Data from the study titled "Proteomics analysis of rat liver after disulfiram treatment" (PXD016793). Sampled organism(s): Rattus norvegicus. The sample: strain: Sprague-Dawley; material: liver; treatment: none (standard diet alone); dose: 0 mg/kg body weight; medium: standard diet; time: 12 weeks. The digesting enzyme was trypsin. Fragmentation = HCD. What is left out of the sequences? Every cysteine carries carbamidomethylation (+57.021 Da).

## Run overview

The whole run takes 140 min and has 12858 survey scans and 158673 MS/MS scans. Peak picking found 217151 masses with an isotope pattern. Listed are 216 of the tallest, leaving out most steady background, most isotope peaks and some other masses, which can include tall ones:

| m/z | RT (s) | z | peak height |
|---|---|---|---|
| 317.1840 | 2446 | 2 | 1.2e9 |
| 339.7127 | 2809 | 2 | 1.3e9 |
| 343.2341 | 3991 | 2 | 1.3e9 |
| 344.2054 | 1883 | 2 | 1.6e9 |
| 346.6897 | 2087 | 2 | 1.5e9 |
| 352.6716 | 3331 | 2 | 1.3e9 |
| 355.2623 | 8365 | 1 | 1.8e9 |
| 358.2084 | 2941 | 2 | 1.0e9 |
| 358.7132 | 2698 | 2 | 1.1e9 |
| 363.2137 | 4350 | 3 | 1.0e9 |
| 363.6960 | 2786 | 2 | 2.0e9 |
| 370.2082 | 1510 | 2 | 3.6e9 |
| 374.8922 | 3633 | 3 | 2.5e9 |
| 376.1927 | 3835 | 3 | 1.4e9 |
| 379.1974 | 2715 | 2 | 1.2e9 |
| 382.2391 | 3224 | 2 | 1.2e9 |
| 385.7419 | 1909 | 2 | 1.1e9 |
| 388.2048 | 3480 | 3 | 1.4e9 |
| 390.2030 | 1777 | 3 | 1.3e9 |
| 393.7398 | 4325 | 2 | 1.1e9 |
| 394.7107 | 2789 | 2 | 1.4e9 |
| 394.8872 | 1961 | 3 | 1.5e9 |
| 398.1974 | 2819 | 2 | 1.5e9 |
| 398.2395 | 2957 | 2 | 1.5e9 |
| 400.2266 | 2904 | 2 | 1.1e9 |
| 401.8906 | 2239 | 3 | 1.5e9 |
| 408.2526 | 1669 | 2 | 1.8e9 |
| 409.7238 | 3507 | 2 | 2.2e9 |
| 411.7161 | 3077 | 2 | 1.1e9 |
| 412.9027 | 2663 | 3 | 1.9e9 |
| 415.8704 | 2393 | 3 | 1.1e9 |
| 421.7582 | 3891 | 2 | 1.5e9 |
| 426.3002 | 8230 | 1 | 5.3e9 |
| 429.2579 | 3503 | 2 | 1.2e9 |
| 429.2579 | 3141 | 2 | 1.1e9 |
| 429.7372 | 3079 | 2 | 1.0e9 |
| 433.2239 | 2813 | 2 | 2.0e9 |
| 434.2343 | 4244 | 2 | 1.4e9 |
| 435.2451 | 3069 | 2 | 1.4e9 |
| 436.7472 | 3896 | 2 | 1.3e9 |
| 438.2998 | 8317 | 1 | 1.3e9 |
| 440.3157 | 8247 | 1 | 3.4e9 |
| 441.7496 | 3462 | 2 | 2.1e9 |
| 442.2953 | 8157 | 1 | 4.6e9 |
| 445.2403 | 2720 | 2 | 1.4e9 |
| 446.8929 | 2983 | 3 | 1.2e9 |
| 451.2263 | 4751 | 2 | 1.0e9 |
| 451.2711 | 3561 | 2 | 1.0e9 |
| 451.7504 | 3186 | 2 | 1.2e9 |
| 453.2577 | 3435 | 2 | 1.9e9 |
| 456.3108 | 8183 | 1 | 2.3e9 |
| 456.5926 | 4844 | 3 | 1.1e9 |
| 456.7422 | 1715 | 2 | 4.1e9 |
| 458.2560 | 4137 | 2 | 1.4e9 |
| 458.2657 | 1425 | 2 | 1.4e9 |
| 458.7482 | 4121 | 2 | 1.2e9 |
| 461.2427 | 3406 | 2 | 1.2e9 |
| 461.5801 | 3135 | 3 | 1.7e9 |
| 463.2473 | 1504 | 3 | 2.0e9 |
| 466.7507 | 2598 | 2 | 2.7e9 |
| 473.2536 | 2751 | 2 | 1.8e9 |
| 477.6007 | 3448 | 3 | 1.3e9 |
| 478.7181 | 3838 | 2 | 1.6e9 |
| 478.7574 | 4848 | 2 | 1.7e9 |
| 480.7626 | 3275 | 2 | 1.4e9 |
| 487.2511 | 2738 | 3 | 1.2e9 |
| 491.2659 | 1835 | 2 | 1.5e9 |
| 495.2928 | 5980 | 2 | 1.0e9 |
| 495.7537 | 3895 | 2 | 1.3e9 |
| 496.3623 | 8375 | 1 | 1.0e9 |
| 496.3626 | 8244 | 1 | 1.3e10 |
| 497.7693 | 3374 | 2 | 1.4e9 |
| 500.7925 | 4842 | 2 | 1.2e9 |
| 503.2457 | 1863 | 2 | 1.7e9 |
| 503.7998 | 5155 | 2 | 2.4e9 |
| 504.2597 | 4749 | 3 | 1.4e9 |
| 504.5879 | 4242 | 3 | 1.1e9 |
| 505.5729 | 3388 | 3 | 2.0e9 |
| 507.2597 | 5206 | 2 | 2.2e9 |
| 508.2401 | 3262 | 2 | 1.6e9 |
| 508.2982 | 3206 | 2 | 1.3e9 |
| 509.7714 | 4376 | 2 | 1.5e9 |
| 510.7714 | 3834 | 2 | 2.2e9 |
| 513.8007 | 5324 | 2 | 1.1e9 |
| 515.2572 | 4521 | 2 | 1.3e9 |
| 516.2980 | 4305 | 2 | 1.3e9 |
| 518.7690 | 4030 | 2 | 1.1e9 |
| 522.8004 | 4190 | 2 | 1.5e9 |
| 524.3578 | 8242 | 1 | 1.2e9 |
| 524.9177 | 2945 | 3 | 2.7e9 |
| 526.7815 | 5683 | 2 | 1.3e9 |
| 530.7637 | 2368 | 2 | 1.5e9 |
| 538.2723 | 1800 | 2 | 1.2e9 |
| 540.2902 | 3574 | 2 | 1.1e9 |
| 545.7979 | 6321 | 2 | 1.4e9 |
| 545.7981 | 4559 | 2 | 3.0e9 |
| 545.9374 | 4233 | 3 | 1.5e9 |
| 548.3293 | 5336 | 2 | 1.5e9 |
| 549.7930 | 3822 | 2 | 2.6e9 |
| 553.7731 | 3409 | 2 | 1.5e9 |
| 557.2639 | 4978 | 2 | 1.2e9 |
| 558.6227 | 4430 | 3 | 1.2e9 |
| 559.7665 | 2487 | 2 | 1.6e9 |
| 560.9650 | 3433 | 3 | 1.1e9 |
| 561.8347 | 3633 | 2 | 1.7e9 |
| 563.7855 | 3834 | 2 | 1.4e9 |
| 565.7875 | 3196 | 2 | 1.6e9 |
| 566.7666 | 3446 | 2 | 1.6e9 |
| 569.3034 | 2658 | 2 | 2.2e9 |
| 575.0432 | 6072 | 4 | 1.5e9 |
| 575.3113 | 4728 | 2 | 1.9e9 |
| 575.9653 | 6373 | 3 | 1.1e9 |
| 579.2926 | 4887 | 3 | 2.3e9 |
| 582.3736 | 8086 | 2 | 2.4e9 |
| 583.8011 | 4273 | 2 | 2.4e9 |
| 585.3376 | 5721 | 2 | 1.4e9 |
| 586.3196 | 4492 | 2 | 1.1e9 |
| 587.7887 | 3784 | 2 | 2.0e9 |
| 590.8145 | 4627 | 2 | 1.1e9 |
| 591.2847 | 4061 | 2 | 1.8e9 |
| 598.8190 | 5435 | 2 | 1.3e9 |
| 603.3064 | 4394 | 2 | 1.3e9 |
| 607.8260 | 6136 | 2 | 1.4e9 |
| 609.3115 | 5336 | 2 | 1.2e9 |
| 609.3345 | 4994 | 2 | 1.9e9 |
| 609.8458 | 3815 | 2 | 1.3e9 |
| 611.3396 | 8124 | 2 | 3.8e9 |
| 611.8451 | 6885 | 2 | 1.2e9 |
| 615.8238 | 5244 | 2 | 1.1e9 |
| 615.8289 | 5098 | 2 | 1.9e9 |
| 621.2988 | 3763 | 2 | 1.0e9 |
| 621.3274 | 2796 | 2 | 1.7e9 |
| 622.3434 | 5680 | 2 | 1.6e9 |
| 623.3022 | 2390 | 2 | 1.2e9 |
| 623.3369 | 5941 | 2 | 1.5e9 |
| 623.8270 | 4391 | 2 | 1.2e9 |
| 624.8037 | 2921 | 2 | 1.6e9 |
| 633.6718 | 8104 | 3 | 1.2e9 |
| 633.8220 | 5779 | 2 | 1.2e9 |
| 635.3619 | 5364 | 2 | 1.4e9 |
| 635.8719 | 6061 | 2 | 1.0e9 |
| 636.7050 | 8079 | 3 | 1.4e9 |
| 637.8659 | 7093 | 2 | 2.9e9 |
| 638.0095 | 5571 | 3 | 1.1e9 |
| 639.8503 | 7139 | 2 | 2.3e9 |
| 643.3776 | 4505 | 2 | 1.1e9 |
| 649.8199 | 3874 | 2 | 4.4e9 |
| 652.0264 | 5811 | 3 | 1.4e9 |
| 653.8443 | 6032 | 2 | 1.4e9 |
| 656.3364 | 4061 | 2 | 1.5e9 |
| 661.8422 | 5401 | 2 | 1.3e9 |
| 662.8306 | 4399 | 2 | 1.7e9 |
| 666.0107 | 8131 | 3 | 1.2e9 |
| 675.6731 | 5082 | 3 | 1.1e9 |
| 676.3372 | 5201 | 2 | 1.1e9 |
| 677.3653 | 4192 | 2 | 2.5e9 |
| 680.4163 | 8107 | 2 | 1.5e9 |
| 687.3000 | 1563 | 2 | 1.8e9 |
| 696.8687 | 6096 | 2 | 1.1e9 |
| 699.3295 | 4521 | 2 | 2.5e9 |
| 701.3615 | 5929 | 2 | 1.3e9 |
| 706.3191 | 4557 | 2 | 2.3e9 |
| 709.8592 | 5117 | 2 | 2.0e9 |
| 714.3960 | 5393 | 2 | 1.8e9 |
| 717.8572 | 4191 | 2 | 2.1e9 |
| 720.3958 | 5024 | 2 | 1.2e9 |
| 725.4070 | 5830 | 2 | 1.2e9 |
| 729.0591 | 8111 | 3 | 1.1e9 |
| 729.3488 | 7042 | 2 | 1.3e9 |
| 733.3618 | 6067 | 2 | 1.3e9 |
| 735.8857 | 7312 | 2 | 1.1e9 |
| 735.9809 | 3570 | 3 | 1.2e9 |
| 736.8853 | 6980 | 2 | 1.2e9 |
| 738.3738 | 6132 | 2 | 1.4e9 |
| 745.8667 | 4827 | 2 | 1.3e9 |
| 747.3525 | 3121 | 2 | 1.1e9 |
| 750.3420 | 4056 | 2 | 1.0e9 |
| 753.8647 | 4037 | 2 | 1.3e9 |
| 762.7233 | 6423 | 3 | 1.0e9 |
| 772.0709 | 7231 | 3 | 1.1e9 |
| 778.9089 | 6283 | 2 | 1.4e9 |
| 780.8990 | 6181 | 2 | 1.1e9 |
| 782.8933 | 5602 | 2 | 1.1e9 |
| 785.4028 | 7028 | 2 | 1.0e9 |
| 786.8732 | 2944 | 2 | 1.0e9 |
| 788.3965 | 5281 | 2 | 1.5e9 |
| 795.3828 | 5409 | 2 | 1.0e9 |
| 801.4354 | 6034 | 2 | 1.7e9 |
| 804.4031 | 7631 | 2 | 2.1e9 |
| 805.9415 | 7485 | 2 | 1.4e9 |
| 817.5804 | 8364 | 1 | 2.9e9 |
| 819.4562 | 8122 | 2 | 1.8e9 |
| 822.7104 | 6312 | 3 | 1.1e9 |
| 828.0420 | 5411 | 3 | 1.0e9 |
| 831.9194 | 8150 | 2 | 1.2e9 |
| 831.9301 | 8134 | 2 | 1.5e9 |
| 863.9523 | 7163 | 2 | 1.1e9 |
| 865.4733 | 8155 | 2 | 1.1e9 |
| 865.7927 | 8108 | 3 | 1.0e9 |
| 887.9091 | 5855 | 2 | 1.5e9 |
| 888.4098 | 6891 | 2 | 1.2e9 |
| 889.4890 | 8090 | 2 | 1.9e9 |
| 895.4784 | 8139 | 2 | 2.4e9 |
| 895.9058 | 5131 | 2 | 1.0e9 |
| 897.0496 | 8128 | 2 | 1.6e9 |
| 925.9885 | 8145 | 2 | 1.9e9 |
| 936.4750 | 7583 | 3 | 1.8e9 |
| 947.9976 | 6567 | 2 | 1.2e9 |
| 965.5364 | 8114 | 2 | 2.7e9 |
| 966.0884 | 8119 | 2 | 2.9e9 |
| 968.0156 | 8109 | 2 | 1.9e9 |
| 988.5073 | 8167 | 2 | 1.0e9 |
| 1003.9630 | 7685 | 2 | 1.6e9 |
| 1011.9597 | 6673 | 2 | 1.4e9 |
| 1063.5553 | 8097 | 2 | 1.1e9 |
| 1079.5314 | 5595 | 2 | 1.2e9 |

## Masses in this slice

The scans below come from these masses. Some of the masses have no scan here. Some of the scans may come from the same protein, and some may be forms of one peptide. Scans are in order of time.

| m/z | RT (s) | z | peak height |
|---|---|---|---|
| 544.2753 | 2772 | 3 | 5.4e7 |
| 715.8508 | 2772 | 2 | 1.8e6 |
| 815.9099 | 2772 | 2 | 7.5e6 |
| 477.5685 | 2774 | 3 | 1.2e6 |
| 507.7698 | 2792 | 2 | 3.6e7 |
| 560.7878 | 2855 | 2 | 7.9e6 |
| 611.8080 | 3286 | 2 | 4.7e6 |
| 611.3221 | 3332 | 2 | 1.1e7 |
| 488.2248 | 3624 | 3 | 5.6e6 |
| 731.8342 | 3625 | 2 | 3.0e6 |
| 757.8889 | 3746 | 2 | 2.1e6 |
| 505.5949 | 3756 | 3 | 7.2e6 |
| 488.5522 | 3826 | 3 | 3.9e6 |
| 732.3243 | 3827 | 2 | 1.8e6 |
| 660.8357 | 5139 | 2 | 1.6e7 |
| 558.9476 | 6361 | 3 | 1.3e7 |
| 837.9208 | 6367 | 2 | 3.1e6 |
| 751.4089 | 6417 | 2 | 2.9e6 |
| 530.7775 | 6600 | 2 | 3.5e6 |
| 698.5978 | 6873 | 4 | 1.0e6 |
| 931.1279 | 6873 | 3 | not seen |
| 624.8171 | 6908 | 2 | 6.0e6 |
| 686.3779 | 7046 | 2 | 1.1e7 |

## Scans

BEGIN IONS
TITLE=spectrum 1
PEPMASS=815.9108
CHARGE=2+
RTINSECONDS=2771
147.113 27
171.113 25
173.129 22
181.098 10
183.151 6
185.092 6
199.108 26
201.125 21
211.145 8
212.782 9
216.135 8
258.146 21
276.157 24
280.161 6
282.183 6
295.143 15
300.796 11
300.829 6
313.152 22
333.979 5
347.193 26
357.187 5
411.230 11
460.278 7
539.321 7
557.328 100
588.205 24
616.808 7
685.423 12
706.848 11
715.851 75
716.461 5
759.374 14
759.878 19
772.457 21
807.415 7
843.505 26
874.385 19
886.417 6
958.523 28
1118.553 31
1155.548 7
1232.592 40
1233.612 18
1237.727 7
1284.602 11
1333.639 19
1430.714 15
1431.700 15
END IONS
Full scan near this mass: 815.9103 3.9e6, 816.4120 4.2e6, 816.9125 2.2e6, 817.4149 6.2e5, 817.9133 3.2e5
Peptide: LSPTNCDASKPLAEK (confidence 99%)
Ions assigned:
y1 147.113
PT-CO internal 171.113
a2 173.129
PT-H2O internal 181.098
PL-CO internal 183.151
SP internal 185.092
PT internal 199.108
b2 201.125
PL internal 211.145
SK internal 216.135
y2-H2O 258.146
y2 276.157
b3-H2O 280.161
PLA internal 282.183
PTN-H2O internal 295.143
PTN internal 313.152
y3 347.193
y4 460.278
y5-H2O 539.321
y5 557.328
y11^2 616.808
y6 685.423
y13-H2O^2 706.848
y13^2 715.851
y14^2 759.374
y14^2 iso1 759.878
y7 772.457
y8 843.505
y9 958.523
y10 1118.553
y11 1232.592
b12 1284.602
y12 1333.639
y13 1430.714

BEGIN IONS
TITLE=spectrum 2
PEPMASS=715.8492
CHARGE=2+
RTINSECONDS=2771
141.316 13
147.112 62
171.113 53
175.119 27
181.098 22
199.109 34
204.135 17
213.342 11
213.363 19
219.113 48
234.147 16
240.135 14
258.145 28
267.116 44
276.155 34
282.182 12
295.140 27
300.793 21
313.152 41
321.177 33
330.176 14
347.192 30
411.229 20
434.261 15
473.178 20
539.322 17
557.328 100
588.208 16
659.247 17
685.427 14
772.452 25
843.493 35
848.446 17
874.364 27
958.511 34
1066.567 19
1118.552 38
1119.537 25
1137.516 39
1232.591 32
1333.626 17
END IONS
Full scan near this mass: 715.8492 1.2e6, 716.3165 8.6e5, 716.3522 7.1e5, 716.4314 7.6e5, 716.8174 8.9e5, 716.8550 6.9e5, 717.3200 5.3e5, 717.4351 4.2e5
Compared with scan 1, the neutral mass is about 200.12 Da lighter. The two peak together, so the shorter may have broken off the longer in the ion source. Recurring here: scan 1's y5, y6, y7, y8, y9, y10, y11 and y12.
Peptide: PTNCDASKPLAEK (confidence 99%)
Ions assigned:
y1 147.112
a2 171.113
b2-H2O 181.098
b2 199.109
y2-H2O 258.145
y2 276.155
PLA internal 282.182
b3-H2O 295.140
b3 313.152
y3 347.192
b4 473.178
y5-H2O 539.322
y5 557.328
b5 588.208
b6 659.247
y6 685.427
y7 772.452
y8 843.493
b8 874.364
y9 958.511
y10 1118.552
b11-H2O 1137.516
y11 1232.591
y12 1333.626

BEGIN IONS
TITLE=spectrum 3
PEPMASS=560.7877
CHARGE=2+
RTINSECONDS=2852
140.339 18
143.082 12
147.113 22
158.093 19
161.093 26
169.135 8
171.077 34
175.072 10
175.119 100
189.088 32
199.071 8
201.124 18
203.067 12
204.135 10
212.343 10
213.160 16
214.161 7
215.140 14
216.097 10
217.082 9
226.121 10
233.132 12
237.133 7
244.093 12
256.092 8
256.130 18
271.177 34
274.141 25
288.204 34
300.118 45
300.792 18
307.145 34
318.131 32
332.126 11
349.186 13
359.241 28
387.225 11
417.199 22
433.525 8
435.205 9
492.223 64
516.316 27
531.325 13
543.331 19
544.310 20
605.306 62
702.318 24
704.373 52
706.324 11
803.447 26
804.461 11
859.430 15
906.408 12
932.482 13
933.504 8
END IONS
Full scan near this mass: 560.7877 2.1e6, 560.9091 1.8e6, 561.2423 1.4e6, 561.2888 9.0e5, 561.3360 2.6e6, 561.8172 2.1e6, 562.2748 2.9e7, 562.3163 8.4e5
Peptide: TSEVVIGQCK (confidence 99%)
Ions assigned:
y1 147.113
a2 161.093
b2-H2O 171.077
b2 189.088
SE-H2O internal 199.071
VI internal 213.160
SE internal 217.082
b3-H2O 300.118
y2 307.145
b3 318.131
b4 417.199
y3 435.205
y4 492.223
y5 605.306
y6 704.373
y7 803.447
y8 932.482

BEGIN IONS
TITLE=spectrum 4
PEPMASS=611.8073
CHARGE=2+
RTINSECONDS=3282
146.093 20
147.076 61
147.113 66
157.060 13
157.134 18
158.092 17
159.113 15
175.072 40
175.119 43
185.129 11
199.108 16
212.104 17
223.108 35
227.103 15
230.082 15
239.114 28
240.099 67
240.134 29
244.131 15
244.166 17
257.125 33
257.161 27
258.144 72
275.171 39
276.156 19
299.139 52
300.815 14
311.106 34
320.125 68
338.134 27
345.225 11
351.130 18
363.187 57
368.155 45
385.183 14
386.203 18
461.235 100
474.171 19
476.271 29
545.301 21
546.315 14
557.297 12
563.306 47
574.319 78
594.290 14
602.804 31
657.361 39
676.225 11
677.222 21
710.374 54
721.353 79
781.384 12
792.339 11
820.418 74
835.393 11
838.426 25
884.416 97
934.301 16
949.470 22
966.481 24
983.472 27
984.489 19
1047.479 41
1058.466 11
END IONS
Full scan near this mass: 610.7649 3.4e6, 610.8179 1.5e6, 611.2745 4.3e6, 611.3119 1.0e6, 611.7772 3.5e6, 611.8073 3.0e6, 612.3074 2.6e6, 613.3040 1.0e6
Peptide: QQQQFSLSEK (confidence 99%)
Ions assigned:
y1 147.113
b2-H2O 239.114
b2-NH3 240.099
b2 257.125
y2-H2O 258.144
y2 276.156
y3 363.187
b3-NH3 368.155
b3 385.183
y4 476.271
y5-H2O 545.301
y5 563.306
precursor-H2O^2 602.804
y6 710.374
y7-H2O 820.418
y7 838.426
y8-NH3 949.470
y8 966.481

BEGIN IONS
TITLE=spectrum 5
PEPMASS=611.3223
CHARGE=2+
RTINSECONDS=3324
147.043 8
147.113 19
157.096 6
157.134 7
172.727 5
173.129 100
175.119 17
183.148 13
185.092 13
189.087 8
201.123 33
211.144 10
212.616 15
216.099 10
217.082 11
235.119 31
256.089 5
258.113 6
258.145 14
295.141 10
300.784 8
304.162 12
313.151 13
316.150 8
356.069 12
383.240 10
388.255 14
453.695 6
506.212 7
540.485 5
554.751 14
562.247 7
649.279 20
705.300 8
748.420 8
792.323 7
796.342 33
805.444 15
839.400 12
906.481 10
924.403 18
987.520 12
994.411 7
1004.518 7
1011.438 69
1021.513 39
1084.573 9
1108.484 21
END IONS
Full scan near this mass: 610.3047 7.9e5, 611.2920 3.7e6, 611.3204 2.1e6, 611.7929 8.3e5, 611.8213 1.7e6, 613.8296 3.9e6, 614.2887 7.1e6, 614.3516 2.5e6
Peptide: SLDTGSSSVLQK (confidence 99%)
Ions assigned:
y1 147.113
a2 173.129
b2 201.123
y2-NH3 258.145
b3 316.150
y3 388.255
y7 748.420
y8 805.444
y9 906.481
y10 1021.513
Likely co-fragmented peptide: IPSQFSEEER [z=2] - y1 175.119, b2 211.144, y2 304.162, y4 562.247, y5 649.279, y6 796.342, y7 924.403, y8 1011.438, y9 1108.484

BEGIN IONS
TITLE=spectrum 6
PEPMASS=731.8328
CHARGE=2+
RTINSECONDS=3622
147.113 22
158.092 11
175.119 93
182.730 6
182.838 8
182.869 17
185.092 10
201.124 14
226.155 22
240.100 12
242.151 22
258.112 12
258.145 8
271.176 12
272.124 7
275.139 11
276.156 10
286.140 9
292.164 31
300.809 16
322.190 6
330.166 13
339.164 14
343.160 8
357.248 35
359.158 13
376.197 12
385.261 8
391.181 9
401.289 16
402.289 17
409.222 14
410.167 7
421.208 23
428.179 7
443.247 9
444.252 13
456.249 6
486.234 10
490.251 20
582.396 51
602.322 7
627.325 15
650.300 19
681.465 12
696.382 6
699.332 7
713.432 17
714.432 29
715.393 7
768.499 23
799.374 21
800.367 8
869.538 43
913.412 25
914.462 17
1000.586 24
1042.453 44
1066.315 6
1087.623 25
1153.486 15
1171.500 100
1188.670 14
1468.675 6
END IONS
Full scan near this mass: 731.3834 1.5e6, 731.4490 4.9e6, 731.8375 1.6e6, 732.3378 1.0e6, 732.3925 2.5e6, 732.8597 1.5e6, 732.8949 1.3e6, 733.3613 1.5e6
Peptide: YKEENGDFASFR (confidence 99%)
Ions assigned:
y1-NH3 158.092
y1 175.119
b2-NH3 275.139
b2 292.164
y2 322.190
y7-H2O^2 391.181
y3 409.222
b7-NH3^2 410.167
b3 421.208
y5 627.325
y11^2 650.300
y7 799.374
y8 913.412
y9 1042.453
y10-H2O 1153.486
y10 1171.500
Likely co-fragmented peptide: SSTTSMTSVPKPLK [z=2] - y1 147.113, y3 357.248, y5 582.396, y6 681.465, y7 768.499, y9 1000.586, y10 1087.623, y11 1188.670

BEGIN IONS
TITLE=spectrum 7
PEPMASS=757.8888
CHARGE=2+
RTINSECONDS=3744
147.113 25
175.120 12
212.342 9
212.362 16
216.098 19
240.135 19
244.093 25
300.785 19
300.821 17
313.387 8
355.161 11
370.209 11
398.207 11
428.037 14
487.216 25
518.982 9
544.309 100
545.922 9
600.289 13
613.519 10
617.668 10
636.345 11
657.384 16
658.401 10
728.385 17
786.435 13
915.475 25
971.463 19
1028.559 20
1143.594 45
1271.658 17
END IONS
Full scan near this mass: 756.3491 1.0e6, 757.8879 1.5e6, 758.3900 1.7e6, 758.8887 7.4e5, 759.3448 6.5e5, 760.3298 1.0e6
Peptide: NEKDLEEIPSNVK (confidence 99%)
Ions assigned:
y1 147.113
a2 216.098
b2 244.093
b3-NH3 355.161
b4 487.216
y5 544.309
b5 600.289
y11^2 636.345
y6 657.384
y7 786.435
y8 915.475
b8 971.463
y9 1028.559
y10 1143.594

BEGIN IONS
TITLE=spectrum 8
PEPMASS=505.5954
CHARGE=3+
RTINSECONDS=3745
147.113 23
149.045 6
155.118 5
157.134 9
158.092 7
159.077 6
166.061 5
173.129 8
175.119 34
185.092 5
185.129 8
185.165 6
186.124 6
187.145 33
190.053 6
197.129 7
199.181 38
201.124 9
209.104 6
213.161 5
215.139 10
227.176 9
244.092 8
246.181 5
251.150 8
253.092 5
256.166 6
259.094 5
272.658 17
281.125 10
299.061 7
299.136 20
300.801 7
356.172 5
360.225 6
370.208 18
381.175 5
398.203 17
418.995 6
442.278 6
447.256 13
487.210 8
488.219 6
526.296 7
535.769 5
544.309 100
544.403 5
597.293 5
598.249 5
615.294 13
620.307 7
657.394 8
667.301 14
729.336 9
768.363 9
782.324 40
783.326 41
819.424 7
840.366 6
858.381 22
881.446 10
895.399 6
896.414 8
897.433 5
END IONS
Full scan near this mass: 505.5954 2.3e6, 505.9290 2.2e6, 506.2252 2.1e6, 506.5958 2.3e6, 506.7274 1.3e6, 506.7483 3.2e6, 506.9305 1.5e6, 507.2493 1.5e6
Same neutral mass as scan 7, at another charge and at about the same time. Recurring here: scan 7's b2, b4, y1, y5 and y6.
Peptide: NEKDLEEIPSNVK (confidence 99%)
Ions assigned:
y1 147.113
b2 244.092
y2 246.181
y5^2 272.658
PSN-H2O internal 281.125
PSN internal 299.136
b6-H2O^2 356.172
y3 360.225
PSNV internal 398.203
y4 447.256
b4 487.210
y5-H2O 526.296
y5 544.309
y6 657.394
b6 729.336
b7-H2O 840.366
b7 858.381

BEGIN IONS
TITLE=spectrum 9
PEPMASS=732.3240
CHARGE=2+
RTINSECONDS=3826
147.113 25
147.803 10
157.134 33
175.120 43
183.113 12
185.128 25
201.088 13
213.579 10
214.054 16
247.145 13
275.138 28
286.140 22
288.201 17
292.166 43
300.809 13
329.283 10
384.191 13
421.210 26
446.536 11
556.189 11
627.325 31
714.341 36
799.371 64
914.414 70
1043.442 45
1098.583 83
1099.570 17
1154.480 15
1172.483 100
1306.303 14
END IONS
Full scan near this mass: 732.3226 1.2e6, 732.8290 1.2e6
Against scan 6, this peptide measures about 0.98 Da heavier. The peaks in common include that scan's b2, b3, y1, y5 and y7. Moved by the same mass: scan 6's y8 to 914.414, y9 to 1043.442, y10 to 1172.483.
Peptide: YKEEN[Deamidated]GDFASFR (confidence 99%)
Ions assigned:
y1 175.120
b2-NH3 275.138
b2 292.166
b3 421.210
y5 627.325
y7 799.371
y8 914.414
y9 1043.442
y10-H2O 1154.480
y10 1172.483

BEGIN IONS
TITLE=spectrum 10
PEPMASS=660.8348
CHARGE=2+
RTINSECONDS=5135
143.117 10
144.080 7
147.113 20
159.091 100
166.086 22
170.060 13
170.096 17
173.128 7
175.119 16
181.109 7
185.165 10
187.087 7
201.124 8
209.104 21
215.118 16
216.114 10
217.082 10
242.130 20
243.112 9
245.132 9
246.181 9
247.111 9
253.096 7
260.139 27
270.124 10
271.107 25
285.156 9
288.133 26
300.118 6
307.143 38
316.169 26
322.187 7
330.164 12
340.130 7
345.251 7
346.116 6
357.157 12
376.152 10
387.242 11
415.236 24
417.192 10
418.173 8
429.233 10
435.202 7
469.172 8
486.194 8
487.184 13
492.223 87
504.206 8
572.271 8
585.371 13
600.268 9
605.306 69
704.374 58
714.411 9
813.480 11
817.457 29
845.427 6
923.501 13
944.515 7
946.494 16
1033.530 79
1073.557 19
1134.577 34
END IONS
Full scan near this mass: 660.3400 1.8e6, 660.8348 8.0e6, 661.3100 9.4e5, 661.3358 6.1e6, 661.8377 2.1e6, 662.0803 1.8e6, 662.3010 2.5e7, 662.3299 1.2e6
Peptide: WTSEIVIGQCK (confidence 99%)
Ions assigned:
y1 147.113
immonium W 159.091
SE internal 217.082
a2 260.139
b2-H2O 270.124
b2 288.133
y2 307.143
SEI internal 330.164
GQC internal 346.116
b3-H2O 357.157
y3-H2O 417.192
y3-NH3 418.173
SEIV internal 429.233
y3 435.202
b4-H2O 486.194
y4 492.223
b4 504.206
y5 605.306
y6 704.374
y7 817.457
y8 946.494
y9 1033.530
y10 1134.577

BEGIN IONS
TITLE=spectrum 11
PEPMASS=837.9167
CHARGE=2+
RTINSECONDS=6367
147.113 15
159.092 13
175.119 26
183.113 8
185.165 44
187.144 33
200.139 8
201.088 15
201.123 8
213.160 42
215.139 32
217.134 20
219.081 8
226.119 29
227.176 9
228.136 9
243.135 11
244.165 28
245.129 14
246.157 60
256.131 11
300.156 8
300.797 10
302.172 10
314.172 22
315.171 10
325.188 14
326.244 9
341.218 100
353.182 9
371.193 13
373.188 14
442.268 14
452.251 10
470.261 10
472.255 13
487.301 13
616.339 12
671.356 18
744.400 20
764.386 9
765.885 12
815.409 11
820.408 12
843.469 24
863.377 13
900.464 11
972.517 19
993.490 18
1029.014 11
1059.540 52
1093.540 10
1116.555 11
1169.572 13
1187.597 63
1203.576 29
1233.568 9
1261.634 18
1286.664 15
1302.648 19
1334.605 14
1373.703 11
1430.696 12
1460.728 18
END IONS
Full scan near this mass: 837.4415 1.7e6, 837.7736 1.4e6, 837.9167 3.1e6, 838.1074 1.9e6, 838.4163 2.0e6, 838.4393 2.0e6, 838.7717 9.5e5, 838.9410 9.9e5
Peptide: FPQVSNFFEHTPPK (confidence 99%)
Ions assigned:
y1 147.113
a2 217.134
y2 244.165
b2 245.129
PQV internal 325.188
y3 341.218
b3 373.188
y4 442.268
b4 472.255
y13^2 764.386
b7 820.408
y9 1116.555
y10 1203.576
b10 1233.568
y11 1302.648
b11 1334.605
y12 1430.696
Likely co-fragmented peptide: TLSSVQSEVQEALQR [z=2] - y1 175.119, b2 215.139, b3 302.172, y4 487.301, y5 616.339, y6 744.400, y7 843.469, y8 972.517, y9 1059.540, y10 1187.597, y11 1286.664, y12 1373.703, y13 1460.728

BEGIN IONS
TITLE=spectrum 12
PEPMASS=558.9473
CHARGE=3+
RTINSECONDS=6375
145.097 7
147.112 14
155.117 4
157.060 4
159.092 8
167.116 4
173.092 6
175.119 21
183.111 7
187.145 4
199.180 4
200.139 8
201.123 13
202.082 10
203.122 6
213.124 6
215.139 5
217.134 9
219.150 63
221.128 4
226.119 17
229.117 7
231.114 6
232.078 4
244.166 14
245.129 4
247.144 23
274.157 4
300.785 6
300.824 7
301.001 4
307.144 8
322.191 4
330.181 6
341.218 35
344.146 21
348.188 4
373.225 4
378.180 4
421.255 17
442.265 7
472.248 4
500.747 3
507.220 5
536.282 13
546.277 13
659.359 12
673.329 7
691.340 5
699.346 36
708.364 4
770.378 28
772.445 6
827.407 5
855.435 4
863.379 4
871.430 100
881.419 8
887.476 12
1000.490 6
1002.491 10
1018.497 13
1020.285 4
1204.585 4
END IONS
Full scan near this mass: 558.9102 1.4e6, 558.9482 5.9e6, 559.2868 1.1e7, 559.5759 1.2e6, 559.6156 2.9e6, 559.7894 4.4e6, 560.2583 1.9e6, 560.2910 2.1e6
Same neutral mass as scan 11, at another charge and at about the same time. Recurring here: that scan's b2, b4, y1, y2, y3 and y4.
Peptide: FPQVSNFFEHTPPK (confidence 99%)
Ions assigned:
y1 147.112
y4-NH3^2 213.124
a2 217.134
y2 244.166
b2 245.129
y3 341.218
y4 442.265
b4 472.248
b6 673.329
y6-NH3 691.340
y6 708.364
y7 855.435
y8 1002.491
Likely co-fragmented peptide: LDDLINWAR [z=2] - y1 175.119, b2 229.117, b3 344.146, y4 546.277, y5 659.359, y6 772.445, y7 887.476

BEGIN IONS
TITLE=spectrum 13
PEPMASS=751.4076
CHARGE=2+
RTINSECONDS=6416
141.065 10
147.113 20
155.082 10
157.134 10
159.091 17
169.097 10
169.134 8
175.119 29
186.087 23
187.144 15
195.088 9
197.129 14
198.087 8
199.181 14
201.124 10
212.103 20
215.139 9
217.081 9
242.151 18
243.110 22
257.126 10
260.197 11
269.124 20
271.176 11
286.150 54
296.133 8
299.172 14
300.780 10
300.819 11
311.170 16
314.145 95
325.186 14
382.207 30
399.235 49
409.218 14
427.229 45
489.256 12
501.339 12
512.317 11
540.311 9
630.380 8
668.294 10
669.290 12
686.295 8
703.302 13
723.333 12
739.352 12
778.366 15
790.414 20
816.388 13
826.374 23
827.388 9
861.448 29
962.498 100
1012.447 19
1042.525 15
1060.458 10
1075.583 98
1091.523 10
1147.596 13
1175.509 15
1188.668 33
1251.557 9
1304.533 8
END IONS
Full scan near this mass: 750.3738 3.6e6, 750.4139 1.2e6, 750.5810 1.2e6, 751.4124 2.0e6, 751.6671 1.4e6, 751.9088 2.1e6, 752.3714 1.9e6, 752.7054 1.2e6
Peptide: GAGGAIITACEQLLK (confidence 99%)
Ions assigned:
y1 147.113
b3 186.087
IT-CO internal 187.144
IT-H2O internal 197.129
IT internal 215.139
QL internal 242.151
b4 243.110
AGGA internal 257.126
y2 260.197
a5 286.150
b5-H2O 296.133
GGAI internal 299.172
b5 314.145
a6 399.235
b6-H2O 409.218
b6 427.229
y4 501.339
a7 512.317
b7 540.311
y5 630.380
y6 790.414
y7 861.448
y8 962.498
y9 1075.583
y10 1188.668

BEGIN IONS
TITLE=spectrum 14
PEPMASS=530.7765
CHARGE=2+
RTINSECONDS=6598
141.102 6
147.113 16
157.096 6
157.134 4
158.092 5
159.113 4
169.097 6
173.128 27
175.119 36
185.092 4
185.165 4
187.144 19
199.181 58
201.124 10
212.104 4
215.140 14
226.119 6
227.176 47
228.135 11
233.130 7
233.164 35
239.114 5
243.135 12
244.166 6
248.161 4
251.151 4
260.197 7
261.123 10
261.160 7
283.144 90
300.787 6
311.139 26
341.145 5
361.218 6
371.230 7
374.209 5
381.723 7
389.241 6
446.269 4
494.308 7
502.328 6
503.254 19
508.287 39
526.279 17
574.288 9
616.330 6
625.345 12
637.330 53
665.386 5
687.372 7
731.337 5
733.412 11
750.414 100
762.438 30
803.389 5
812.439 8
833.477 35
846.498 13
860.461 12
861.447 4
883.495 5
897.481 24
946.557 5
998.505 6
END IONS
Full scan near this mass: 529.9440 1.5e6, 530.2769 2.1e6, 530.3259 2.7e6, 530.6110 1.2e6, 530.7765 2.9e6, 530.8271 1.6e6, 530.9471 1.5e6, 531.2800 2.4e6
Peptide: YFIEFSVR (confidence 99%)
Ions assigned:
y1-NH3 158.092
y1 175.119
a2 283.144
b2 311.139
y3 361.218
y4 508.287
y5 637.330
y6 750.414
y7 897.481

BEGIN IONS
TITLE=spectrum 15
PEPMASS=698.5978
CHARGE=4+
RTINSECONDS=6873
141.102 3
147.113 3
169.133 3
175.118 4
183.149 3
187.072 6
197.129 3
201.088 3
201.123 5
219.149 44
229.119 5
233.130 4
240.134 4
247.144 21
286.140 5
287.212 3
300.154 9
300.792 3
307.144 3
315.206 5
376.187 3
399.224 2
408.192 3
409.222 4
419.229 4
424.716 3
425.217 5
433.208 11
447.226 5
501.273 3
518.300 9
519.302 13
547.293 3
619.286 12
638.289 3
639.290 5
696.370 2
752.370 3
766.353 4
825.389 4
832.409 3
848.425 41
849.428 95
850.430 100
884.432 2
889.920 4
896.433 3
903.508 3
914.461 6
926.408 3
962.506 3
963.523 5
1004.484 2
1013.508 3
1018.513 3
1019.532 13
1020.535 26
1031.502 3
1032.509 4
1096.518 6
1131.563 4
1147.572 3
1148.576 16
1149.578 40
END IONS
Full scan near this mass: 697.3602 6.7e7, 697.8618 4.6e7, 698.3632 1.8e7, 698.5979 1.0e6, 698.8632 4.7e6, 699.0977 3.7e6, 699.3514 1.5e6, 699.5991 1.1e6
Peptide: EKPYPVAEVEQLDRLEEFPNTCK (confidence 90%)
Ions assigned:
y1 147.113
b2-H2O 240.134
y2 307.144
y3 408.192
y5 619.286
b6-H2O 696.370
y12-H2O^2 752.370
y6 766.353
y14^2 889.920
b8 914.461
b17^2 1013.508

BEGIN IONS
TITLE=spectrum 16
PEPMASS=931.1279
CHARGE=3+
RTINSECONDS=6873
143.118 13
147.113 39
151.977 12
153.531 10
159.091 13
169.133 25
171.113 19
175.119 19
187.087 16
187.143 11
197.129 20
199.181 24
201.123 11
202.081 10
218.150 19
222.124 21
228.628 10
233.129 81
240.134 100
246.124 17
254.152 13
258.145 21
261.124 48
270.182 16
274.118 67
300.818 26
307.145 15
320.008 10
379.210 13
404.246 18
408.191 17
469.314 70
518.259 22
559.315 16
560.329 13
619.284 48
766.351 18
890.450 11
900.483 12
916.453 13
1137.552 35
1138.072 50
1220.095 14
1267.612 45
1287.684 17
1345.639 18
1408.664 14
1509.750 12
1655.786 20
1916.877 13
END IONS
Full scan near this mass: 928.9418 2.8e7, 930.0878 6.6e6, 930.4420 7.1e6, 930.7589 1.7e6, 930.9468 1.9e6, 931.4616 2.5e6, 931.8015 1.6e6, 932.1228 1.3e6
The same neutral mass as scan 15, at another charge and at about the same time. Shared peaks include that scan's y1, y2, y3, y5 and y6.
Peptide: EKPYPVAEVEQLDRLEEFPNTCK (confidence 90%)
Ions assigned:
y1 147.113
b2-H2O 240.134
b2 258.145
y2 307.145
y3 408.191
b4 518.259
y5 619.284
y6 766.351
y19^2 1137.552
y21^2 1267.612
y11 1408.664

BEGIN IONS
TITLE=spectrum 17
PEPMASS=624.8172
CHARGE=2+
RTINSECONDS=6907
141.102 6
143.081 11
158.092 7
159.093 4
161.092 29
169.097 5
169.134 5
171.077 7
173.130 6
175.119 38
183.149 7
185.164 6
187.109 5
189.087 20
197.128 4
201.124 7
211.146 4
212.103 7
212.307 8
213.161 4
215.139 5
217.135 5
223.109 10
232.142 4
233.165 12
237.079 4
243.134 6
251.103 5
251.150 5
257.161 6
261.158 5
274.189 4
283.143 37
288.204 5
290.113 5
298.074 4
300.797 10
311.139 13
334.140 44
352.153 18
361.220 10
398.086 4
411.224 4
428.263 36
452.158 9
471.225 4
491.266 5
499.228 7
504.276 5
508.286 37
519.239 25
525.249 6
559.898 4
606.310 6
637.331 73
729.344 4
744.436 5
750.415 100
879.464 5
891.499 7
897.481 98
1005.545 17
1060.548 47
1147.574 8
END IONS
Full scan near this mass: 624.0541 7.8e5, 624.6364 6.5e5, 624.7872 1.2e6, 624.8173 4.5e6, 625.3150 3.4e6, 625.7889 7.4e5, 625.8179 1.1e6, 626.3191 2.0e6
Relative to scan 14, the neutral mass is about 188.08 Da heavier. The peaks in common include that scan's y1, y3, y4, y5, y6 and y7. Shifted by that mass: that scan's b2 to 499.228 (b4 here).
Peptide: TSYFIEFSVR (confidence 99%)
Ions assigned:
y1-NH3 158.092
a2 161.092
SV-H2O internal 169.097
b2-H2O 171.077
y1 175.119
SV internal 187.109
b2 189.087
IE-CO internal 215.139
SY-CO internal 223.109
FI-CO internal 233.165
IE internal 243.134
SY internal 251.103
y2-NH3 257.161
FI internal 261.158
y2 274.189
YF-CO internal 283.143
YF internal 311.139
b3-H2O 334.140
b3 352.153
y3 361.220
a4 471.225
y4-NH3 491.266
b4 499.228
y4 508.286
y5 637.331
y6 750.415
y7-H2O 879.464
y7 897.481
y8 1060.548
y9 1147.574

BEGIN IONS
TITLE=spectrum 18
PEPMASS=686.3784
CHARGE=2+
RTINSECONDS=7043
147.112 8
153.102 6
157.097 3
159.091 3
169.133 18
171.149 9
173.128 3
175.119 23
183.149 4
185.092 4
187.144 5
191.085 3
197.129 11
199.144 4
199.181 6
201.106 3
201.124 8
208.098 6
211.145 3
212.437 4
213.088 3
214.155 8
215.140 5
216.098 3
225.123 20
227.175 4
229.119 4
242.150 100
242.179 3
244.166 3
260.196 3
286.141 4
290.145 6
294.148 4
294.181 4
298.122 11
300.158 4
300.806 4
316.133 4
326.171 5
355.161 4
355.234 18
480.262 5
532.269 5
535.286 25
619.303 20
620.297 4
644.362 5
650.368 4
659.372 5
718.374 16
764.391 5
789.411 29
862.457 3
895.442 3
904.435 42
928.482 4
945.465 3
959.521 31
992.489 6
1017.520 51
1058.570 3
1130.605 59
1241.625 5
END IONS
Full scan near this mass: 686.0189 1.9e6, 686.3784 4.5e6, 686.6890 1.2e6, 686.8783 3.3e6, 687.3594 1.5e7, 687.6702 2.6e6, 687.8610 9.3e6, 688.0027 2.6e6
Peptide: LQILDAVSLEDR (confidence 99%)
Ions assigned:
SL-CO internal 173.128
y1 175.119
IL-CO internal 199.181
SL internal 201.124
a2 214.155
b2-NH3 225.123
IL internal 227.175
LD internal 229.119
b2 242.150
DAV internal 286.141
y2 290.145
LDA internal 300.158
b3 355.234
y4 532.269
y5 619.303
y6 718.374
y7 789.411
y8 904.435
y9 1017.520
y10 1130.605
y11-NH3 1241.625

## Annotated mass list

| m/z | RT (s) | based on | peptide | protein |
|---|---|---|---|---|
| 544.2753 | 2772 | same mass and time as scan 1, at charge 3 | LSPTNCDASKPLAEK | Hrg |
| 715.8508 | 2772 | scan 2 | PTNCDASKPLAEK | Hrg |
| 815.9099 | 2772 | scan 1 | LSPTNCDASKPLAEK | Hrg |
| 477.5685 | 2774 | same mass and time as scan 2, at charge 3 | PTNCDASKPLAEK | Hrg |
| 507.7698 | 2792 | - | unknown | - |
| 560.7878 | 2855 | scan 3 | TSEVVIGQCK | Hrg |
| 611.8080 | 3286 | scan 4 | QQQQFSLSEK | Tmem38b |
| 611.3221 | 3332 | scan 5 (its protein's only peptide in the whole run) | SLDTGSSSVLQK | Sfr1 (rests on one peptide) |
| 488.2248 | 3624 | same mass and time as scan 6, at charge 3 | YKEENGDFASFR | a variant or close relative of Hrg |
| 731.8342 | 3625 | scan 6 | YKEENGDFASFR | a variant or close relative of Hrg |
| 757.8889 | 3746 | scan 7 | NEKDLEEIPSNVK | Lonp2 |
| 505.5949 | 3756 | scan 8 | NEKDLEEIPSNVK | Lonp2 |
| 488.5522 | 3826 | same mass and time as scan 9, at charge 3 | YKEEN[Deamidated]GDFASFR | a variant or close relative of Hrg |
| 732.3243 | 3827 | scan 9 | YKEEN[Deamidated]GDFASFR | a variant or close relative of Hrg |
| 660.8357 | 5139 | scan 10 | WTSEIVIGQCK | a variant or close relative of Hrg |
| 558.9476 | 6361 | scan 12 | FPQVSNFFEHTPPK | Hrg |
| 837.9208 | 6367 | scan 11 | FPQVSNFFEHTPPK | Hrg |
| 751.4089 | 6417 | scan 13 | GAGGAIITACEQLLK | Tmem38b |
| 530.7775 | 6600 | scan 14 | YFIEFSVR | Hrg |
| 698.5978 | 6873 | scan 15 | EKPYPVAEVEQLDRLEEFPNTCK | Lonp2 |
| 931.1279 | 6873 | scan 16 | EKPYPVAEVEQLDRLEEFPNTCK | Lonp2 |
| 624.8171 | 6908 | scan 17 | TSYFIEFSVR | Hrg |
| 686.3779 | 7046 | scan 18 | LQILDAVSLEDR | Lonp2 |

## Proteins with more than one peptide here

- Scans 1, 2, 3, 6, 9, 10, 11, 12, 14 and 17: 8 peptides of Histidine-rich glycoprotein (Hrg, Q99PS8) or of its close relatives.
- Scans 4 and 13: 2 peptides of Trimeric intracellular cation channel type B (Tmem38b, Q68FV1). These scans cover residues 152-166 and 248-257 of its 291 residues.
- Scans 7, 8, 15, 16 and 18: 3 peptides of Lon protease homolog 2, peroxisomal (Lonp2, Q3MIB4). These scans cover residues 116-138, 199-210 and 804-816 of its 852 residues.